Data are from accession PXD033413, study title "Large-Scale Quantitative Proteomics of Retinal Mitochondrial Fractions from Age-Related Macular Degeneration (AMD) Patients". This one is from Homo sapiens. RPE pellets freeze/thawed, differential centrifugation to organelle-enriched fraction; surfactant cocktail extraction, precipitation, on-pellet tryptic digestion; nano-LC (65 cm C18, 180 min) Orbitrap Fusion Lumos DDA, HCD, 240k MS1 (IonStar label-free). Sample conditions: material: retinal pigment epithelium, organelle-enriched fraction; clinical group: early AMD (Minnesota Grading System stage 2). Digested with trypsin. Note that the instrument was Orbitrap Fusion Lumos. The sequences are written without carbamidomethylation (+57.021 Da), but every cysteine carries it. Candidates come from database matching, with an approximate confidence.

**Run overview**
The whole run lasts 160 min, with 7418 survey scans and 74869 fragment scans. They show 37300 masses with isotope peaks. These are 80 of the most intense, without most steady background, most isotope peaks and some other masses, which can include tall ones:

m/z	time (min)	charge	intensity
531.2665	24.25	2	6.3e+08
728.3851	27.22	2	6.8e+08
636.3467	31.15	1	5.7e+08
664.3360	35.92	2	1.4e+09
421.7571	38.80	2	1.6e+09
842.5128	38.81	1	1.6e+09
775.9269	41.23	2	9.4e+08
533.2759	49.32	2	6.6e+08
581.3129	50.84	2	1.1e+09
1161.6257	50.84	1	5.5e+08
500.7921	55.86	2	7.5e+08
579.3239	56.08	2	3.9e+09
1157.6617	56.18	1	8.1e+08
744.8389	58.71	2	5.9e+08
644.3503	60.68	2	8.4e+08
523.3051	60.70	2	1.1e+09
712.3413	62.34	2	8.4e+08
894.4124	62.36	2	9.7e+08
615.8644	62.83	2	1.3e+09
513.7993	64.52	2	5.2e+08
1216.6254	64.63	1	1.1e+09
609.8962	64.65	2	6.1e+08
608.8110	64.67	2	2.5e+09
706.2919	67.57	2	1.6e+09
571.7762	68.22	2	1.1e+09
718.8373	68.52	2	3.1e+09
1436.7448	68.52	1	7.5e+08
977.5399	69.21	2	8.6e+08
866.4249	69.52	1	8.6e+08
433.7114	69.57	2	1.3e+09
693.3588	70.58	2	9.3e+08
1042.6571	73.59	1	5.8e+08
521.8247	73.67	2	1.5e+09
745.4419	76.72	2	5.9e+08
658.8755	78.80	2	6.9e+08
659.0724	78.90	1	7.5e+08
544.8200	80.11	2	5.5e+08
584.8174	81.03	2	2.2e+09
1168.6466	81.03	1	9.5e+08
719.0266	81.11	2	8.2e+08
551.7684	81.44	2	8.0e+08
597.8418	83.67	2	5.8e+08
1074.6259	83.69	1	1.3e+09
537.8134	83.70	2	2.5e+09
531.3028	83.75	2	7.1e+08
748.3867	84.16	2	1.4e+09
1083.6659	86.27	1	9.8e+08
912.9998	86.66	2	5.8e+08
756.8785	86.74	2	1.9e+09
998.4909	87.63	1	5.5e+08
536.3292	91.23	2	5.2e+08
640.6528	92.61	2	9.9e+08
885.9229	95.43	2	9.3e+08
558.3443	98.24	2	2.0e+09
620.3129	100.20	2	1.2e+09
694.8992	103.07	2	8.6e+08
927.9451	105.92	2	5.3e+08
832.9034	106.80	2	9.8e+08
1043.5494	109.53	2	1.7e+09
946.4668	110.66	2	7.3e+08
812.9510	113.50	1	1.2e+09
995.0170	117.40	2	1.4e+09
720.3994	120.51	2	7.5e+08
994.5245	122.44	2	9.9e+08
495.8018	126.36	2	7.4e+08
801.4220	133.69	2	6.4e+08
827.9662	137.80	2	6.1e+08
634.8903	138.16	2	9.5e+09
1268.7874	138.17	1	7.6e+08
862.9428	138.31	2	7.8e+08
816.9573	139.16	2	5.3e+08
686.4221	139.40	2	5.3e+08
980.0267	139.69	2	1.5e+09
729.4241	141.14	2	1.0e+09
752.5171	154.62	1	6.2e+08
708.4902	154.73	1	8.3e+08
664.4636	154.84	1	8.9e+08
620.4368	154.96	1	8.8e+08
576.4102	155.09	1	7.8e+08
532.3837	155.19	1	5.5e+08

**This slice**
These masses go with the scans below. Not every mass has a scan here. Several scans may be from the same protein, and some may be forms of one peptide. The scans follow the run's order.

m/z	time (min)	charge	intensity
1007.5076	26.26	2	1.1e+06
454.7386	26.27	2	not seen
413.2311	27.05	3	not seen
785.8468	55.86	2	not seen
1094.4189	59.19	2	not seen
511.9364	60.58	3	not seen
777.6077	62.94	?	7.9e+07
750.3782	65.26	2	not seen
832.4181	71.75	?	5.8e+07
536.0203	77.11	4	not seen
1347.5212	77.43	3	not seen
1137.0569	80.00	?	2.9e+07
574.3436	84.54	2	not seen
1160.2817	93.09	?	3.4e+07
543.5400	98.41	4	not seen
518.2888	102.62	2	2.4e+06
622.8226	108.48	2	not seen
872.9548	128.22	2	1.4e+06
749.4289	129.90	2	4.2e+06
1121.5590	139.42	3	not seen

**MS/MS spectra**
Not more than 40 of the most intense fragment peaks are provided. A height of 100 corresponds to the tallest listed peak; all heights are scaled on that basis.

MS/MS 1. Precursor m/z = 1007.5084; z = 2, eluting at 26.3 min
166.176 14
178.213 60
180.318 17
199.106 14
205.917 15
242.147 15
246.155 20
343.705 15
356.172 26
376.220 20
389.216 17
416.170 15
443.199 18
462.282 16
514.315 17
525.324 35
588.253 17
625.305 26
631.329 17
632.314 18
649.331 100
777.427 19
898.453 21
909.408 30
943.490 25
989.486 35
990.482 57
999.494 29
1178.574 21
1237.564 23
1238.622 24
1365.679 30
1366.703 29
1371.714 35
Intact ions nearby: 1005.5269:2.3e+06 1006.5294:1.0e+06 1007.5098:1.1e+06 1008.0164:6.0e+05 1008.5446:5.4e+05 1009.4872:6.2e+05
Call: AFHSSLHESIQKPYNQK
Conf.: 99%
Lower-ranked matches: none
Protein: Plasma membrane calcium-transporting ATPase 4 (ATP2B4, P23634)
Interpreted peaks:
- b3, 356.172
- y3, 389.216
- b4, 443.199
- b6-H2O, 625.305
- y5-NH3, 632.314
- y5, 649.331
- y6, 777.427
- y15++, 898.453
- b8, 909.408
- b12, 1365.679
- y11, 1371.714

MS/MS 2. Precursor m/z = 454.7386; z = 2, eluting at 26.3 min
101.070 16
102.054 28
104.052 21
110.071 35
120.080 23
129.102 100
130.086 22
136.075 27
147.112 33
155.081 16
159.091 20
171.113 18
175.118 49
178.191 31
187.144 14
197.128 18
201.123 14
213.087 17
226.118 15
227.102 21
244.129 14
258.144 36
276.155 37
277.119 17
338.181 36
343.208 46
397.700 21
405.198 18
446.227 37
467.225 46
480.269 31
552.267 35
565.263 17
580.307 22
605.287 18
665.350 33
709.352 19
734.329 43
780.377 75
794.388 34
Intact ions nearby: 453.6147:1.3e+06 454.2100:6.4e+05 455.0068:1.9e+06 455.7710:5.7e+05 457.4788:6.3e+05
Call: KDLFEEK
Conf.: 50%
Lower-ranked matches: KDIFEEK (confidence 50%)
The I/L forms fit the peaks equally well.
Protein: Guanine nucleotide-binding protein G(i) subunit alpha-2 (GNAI2, P04899) (or a close relative)
Interpreted peaks (top candidate):
- Imm-E, 102.054
- Imm-F, 120.080
- y1-H2O, 129.102
- y1-NH3, 130.086
- y1, 147.112
- b2-H2O, 226.118
- b2-NH3, 227.102
- b2, 244.129
- y2-H2O, 258.144
- y2, 276.155
- y3, 405.198
- prec-NH3++, 446.227
- y4, 552.267
- y5, 665.350
- y6, 780.377

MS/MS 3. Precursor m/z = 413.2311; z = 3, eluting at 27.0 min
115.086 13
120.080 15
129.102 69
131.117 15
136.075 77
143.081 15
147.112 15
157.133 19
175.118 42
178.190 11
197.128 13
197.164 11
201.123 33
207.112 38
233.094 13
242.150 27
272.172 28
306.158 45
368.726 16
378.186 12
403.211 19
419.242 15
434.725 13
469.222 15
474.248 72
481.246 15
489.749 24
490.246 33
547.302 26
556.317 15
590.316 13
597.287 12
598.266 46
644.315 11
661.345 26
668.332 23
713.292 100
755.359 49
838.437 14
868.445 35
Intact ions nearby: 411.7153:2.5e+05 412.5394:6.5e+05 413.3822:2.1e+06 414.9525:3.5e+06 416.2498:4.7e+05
Call: KLQLSGHAMPR
Conf.: 99%
Lower-ranked matches: none
Protein: Stromal interaction molecule 1 (STIM1, Q13586)
Interpreted peaks:
- y1, 175.118
- y2, 272.172
- y5++, 306.158
- y7++, 378.186
- y3, 403.211
- y8++, 434.725
- y4, 474.248
- y9-H2O++, 489.749
- y9-NH3++, 490.246
- y6, 668.332
- y7, 755.359
- y8, 868.445

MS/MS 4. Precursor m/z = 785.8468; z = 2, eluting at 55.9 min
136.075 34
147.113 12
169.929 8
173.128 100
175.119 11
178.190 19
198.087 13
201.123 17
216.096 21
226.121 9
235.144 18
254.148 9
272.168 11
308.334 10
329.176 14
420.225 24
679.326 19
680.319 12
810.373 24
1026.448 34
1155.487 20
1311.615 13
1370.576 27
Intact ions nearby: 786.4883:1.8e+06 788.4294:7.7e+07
Call: TVNTESEMMQCLK
Conf.: 99%
Lower-ranked matches: none
Protein: Kinesin-like protein KIF21A (KIF21A, Q7Z4S6)
Interpreted peaks:
- y1, 147.113
- a2, 173.128
- int. NT-H2O, 198.087
- b2, 201.123
- int. NT, 216.096
- y3, 420.225
- y5, 679.326
- y6, 810.373
- y8, 1026.448
- y9, 1155.487
- y11, 1370.576

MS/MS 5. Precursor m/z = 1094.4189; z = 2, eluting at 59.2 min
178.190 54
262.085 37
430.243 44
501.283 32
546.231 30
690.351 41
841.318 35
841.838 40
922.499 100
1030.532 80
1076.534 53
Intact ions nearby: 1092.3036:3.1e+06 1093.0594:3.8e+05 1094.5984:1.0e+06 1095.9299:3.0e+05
Call: TCSASPGCCGSMMGQDAPWK
Conf.: 60%
Lower-ranked matches: none
Protein: Inositol-tetrakisphosphate 1-kinase (ITPK1, Q13572), if the peptide is right
Interpreted peaks:
- b2, 262.085
- y3, 430.243
- y4, 501.283
- y15++, 841.318

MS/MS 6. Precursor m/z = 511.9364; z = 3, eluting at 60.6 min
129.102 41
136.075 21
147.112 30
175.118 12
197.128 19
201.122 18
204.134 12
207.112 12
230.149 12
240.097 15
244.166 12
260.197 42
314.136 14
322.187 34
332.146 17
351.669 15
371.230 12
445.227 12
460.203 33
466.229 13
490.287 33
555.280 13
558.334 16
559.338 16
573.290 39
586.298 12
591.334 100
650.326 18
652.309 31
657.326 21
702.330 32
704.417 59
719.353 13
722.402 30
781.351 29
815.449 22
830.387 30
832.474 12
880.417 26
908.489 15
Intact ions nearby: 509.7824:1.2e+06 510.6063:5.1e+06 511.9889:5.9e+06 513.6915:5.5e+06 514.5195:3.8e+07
Call: TKDDLEQLTTEIK
Conf.: 99%
Lower-ranked matches: none
Protein: Syntaxin-3 (STX3, Q13277)
Interpreted peaks:
- y1-H2O, 129.102
- y1, 147.112
- b2, 230.149
- y2, 260.197
- int. TTE-H2O, 314.136
- int. TTE, 332.146
- b6++, 351.669
- y3-H2O, 371.230
- int. LTTE, 445.227
- b4, 460.203
- y4, 490.287
- b5-H2O, 555.280
- b5, 573.290
- y5, 591.334
- b6, 702.330
- y6, 704.417
- y7-NH3, 815.449
- b7, 830.387
- y7, 832.474

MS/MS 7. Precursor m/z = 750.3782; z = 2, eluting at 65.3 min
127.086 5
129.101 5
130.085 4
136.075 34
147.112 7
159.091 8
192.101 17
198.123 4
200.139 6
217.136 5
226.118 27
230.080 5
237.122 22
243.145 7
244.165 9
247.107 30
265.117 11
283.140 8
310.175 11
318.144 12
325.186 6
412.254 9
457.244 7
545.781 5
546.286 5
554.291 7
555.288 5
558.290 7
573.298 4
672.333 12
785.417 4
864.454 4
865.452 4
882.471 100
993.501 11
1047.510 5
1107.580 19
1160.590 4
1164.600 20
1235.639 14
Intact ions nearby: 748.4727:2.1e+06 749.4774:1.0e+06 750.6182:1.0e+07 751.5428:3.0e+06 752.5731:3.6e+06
Call: YTAGPQPLNTFYK
Conf.: 99%
Lower-ranked matches: none
Protein: Acetyl-coenzyme A transporter 1 (SLC33A1, O00400)
Interpreted peaks:
- y1-H2O, 129.101
- y1-NH3, 130.085
- Imm-Y, 136.075
- y1, 147.112
- int. PQ-CO, 198.123
- int. PQ, 226.118
- a2, 237.122
- b2-H2O, 247.107
- b2, 265.117
- int. GPQ, 283.140
- y2, 310.175
- b3-H2O, 318.144
- int. PLN, 325.186
- y3, 457.244
- y9-NH3++, 545.781
- y9-NH3++ 13C, 546.286
- y9++, 554.291
- y4, 558.290
- int. PLNTF, 573.298
- y5, 672.333
- y6, 785.417
- y7-H2O, 864.454
- y7-H2O 13C, 865.452
- y7, 882.471
- y8-NH3, 993.501
- y9, 1107.580
- y10, 1164.600
- y11, 1235.639

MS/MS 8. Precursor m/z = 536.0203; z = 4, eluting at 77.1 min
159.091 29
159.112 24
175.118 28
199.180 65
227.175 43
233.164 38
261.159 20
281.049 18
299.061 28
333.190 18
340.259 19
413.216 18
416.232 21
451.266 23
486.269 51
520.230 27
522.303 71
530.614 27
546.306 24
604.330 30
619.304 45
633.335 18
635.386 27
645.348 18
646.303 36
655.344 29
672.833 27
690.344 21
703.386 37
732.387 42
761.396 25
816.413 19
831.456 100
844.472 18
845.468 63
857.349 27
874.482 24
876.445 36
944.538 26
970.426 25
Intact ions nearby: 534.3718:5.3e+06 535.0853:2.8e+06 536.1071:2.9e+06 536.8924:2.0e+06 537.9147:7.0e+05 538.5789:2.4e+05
Call: HSTFHGEDKLISVEDLWK
Conf.: 60%
Lower-ranked matches: none
Protein: Stromal interaction molecule 1 (STIM1, Q13586), if the peptide is right
Interpreted peaks:
- Imm-W, 159.091
- y2, 333.190
- y8-H2O++, 486.269
- b9++, 520.230
- y5, 690.344
- y7, 876.445

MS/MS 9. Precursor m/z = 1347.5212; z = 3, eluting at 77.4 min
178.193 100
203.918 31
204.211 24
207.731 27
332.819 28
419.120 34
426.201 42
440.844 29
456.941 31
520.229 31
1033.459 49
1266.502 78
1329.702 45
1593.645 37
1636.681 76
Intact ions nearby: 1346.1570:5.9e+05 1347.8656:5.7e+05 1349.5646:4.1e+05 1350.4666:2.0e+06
Call: (pyro)-QNTVCEECPDGTYSDEANHVDPCLPCTVCEDTER
Conf.: 60%
Lower-ranked matches: none
Protein: Tumor necrosis factor receptor superfamily member 16 (NGFR, P08138), if the peptide is right
Interpreted peaks:
- int. CEE, 419.120
- b4, 426.201
- y4, 520.229
- y10, 1266.502
- y13, 1636.681

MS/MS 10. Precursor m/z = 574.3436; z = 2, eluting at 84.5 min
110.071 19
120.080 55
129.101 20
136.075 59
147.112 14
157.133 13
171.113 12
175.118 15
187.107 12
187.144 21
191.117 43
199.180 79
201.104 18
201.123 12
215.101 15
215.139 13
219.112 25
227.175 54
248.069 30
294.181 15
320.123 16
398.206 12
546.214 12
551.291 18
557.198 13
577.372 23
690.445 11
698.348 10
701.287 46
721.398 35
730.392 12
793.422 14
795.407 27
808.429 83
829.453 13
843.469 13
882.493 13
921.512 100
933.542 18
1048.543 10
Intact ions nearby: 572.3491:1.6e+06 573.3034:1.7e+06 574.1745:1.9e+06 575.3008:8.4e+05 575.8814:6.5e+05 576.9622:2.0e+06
Call: ILLSGIYNVR
Conf.: 99%
Lower-ranked matches: none
Protein: PH domain leucine-rich repeat-containing protein phosphatase 2 (PHLPP2, Q6ZVD8)
Interpreted peaks:
- Imm-Y, 136.075
- int. GI, 171.113
- y1, 175.118
- a2, 199.180
- int. LS, 201.123
- b2, 227.175
- y4, 551.291
- y6, 721.398
- y7, 808.429
- y8, 921.512

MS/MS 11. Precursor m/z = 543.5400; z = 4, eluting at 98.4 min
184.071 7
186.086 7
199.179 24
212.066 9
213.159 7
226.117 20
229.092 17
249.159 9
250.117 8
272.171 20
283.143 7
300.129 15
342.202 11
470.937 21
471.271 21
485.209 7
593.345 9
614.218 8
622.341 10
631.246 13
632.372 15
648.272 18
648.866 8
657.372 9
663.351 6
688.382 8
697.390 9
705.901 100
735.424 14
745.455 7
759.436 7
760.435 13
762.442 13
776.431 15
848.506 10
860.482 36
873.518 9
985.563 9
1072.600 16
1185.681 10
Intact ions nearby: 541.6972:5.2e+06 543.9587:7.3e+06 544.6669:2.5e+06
Call: NNAANYLPQISHLLNHVPR
Conf.: 99%
Lower-ranked matches: none
Protein: AarF domain-containing protein kinase 1 (ADCK1, Q86TW2)
Interpreted peaks:
- int. NA, 186.086
- b2-NH3, 212.066
- int. PQ, 226.117
- b2, 229.092
- y2, 272.171
- b3, 300.129
- y12+++, 470.937
- y12+++ 13C, 471.271
- b5, 485.209
- y10++, 593.345
- y5, 622.341
- b6-NH3, 631.246
- b6, 648.272
- y11-NH3++, 648.866
- y11++, 657.372
- y12-NH3++, 697.390
- y12++, 705.901
- y6, 735.424
- y13++, 762.442
- y7, 848.506
- y8, 985.563
- y9, 1072.600
- y10, 1185.681

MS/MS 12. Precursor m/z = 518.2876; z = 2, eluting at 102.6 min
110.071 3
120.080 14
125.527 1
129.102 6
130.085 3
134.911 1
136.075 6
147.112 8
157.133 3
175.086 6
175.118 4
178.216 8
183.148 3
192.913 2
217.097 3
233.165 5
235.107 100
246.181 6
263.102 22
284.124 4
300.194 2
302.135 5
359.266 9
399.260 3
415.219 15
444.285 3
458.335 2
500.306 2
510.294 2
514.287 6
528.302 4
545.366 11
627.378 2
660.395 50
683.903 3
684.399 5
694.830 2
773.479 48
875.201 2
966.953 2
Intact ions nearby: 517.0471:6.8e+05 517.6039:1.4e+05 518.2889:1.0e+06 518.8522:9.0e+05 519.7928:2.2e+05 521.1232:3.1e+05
Call: DFIDSVLVK
Conf.: 99%
Lower-ranked matches: none
Protein: TOM1-like protein 2 (TOM1L2, Q6ZVM7)
Interpreted peaks:
- Imm-F, 120.080
- y1-H2O, 129.102
- y1-NH3, 130.085
- y1, 147.112
- a2, 235.107
- y2, 246.181
- b2, 263.102
- int. DSV-H2O, 284.124
- int. SVL, 300.194
- int. DSV, 302.135
- y3, 359.266
- int. SVLV, 399.260
- int. IDSV, 415.219
- y4, 458.335
- y5, 545.366
- y6, 660.395
- y7, 773.479

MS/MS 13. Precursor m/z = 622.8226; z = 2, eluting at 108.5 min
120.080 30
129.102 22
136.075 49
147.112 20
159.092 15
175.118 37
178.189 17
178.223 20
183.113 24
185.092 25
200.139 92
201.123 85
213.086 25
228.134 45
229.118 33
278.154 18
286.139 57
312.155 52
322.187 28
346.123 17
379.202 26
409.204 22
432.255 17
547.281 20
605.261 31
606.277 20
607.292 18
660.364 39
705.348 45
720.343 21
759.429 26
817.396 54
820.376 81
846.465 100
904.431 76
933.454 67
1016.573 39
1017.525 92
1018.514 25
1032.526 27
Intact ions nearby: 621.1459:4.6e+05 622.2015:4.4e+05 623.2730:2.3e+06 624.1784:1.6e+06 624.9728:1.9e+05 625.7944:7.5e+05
Call: NIISPPWDFR
Conf.: 99%
Lower-ranked matches: none
Protein: Cell division cycle protein 16 homolog (CDC16, Q13042)
Interpreted peaks:
- Imm-F, 120.080
- Imm-W, 159.092
- y1, 175.118
- a2, 200.139
- b2, 228.134
- y2, 322.187
- y6++, 409.204
- y4-NH3, 606.277
- y5, 720.343
- y6, 817.396
- y7, 904.431
- y8, 1017.525

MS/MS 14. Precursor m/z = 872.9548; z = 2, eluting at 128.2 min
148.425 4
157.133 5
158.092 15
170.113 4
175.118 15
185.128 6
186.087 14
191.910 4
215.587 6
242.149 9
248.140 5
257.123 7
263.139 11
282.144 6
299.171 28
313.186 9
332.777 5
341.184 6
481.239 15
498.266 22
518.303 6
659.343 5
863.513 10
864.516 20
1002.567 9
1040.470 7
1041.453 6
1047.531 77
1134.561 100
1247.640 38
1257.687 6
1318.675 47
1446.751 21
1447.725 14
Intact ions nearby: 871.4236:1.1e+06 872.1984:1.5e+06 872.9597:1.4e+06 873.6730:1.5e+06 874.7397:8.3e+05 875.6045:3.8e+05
Call: NALQAISPATMEVLMR
Conf.: 99%
Lower-ranked matches: none
Protein: Neurobeachin-like protein 1 (NBEAL1, Q6ZS30)
Interpreted peaks:
- int. AL-CO, 157.133
- a2, 158.092
- y1, 175.118
- int. AL, 185.128
- b2, 186.087
- int. LQ, 242.149
- b3-NH3, 282.144
- b3, 299.171
- int. ALQ, 313.186
- b5-NH3, 481.239
- b5, 498.266
- y4, 518.303
- y9, 1047.531
- y10, 1134.561
- y11, 1247.640
- y12, 1318.675
- y13, 1446.751

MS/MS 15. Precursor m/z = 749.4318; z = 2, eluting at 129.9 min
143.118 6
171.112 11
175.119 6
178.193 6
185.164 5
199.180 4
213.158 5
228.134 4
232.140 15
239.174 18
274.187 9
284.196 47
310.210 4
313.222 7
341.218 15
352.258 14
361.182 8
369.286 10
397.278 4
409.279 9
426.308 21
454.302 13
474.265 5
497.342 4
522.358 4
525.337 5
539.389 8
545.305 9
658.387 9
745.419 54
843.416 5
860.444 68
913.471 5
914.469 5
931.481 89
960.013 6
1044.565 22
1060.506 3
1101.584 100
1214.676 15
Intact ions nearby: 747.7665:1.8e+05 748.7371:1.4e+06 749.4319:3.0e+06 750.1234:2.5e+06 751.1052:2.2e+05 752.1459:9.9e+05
Call: GLLLLCLWLPSGR
Conf.: 90%
Lower-ranked matches: none
Protein: Low-density lipoprotein receptor-related protein 11 (LRP11, Q86VZ4)
Interpreted peaks:
- a2, 143.118
- b2, 171.112
- y1, 175.119
- y2, 232.140
- b3, 284.196
- a4, 369.286
- b4, 397.278
- y9, 1101.584
- y10, 1214.676

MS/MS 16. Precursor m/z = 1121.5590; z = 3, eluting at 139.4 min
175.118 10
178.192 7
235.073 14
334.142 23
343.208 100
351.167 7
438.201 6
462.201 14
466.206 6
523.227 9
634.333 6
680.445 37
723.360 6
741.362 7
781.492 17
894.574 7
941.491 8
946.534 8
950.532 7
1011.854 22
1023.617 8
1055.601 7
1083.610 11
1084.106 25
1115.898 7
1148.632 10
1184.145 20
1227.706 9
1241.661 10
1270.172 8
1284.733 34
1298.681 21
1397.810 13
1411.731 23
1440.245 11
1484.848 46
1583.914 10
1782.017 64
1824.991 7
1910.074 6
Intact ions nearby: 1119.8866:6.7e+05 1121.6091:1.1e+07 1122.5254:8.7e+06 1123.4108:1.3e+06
Call: unassigned

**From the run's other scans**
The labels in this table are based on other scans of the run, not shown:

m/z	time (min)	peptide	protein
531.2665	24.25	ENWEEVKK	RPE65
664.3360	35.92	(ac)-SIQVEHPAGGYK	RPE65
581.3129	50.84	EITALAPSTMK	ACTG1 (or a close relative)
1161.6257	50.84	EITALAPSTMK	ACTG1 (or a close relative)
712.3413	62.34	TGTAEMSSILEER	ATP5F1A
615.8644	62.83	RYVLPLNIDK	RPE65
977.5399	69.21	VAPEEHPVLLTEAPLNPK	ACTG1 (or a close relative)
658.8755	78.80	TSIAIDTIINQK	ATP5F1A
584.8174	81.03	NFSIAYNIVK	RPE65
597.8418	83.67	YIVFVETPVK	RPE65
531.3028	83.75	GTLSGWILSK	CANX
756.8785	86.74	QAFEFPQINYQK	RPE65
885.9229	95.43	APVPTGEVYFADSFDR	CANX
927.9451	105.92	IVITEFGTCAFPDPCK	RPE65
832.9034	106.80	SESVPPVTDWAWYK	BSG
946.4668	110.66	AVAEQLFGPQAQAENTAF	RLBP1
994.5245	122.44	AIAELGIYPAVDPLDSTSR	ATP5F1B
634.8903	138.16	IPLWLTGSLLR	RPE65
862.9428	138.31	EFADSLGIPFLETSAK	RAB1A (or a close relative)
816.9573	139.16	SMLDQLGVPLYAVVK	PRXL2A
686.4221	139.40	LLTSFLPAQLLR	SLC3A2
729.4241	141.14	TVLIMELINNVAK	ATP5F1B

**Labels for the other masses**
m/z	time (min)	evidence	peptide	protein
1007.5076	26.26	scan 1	AFHSSLHESIQKPYNQK	ATP2B4
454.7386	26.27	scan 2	KDLFEEK (I or L uncertain)	GNAI2 (or a close relative)
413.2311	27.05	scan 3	KLQLSGHAMPR	STIM1
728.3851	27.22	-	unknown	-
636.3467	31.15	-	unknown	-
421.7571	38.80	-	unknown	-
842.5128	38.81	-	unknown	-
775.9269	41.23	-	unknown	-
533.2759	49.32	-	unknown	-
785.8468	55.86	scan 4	TVNTESEMMQCLK	KIF21A
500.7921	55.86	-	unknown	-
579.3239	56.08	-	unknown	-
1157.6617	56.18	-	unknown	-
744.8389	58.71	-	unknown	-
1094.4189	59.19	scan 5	TCSASPGCCGSMMGQDAPWK (uncertain)	ITPK1, if the peptide is right
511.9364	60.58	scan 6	TKDDLEQLTTEIK	STX3
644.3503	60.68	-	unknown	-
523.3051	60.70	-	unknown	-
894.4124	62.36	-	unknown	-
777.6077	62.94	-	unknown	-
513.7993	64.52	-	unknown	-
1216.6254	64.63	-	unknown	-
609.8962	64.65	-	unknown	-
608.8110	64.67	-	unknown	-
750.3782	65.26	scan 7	YTAGPQPLNTFYK	SLC33A1
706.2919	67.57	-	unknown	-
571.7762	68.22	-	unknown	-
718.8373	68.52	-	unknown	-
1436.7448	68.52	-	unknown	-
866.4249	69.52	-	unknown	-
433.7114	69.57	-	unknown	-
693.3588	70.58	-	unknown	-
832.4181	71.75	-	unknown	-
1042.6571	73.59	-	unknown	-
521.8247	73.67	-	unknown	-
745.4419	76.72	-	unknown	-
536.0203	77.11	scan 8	HSTFHGEDKLISVEDLWK (uncertain)	STIM1, if the peptide is right
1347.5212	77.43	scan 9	(pyro)-QNTVCEECPDGTYSDEANHVDPCLPCTVCEDTER (uncertain)	NGFR, if the peptide is right
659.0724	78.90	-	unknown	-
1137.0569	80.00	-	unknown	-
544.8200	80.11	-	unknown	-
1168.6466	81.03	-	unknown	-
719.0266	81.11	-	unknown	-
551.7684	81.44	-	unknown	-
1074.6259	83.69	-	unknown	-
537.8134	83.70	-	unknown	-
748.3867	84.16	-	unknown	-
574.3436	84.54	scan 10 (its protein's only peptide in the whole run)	ILLSGIYNVR	PHLPP2 (rests on one peptide)
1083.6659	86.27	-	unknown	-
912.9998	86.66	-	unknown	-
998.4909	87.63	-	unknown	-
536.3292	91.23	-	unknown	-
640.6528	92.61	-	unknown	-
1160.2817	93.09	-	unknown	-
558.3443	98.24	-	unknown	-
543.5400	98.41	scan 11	NNAANYLPQISHLLNHVPR	ADCK1
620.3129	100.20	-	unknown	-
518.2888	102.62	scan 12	DFIDSVLVK	TOM1L2
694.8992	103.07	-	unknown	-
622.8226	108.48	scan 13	NIISPPWDFR	CDC16
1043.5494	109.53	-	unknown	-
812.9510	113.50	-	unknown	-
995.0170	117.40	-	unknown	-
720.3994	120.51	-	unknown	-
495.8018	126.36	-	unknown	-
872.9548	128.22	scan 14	NALQAISPATMEVLMR	NBEAL1
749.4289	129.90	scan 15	GLLLLCLWLPSGR	LRP11
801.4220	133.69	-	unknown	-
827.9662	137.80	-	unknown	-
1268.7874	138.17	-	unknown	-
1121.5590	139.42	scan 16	unknown	-
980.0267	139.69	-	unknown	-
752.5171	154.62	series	likely a PEG-type polymer or detergent, in a series with steps of C2H4O	-
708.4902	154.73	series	likely a PEG-type polymer or detergent, in a series with steps of C2H4O	-
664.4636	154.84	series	likely a PEG-type polymer or detergent, in a series with steps of C2H4O	-
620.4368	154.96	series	likely a PEG-type polymer or detergent, in a series with steps of C2H4O	-
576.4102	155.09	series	likely a PEG-type polymer or detergent, in a series with steps of C2H4O	-
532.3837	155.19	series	likely a PEG-type polymer or detergent, in a series with steps of C2H4O	-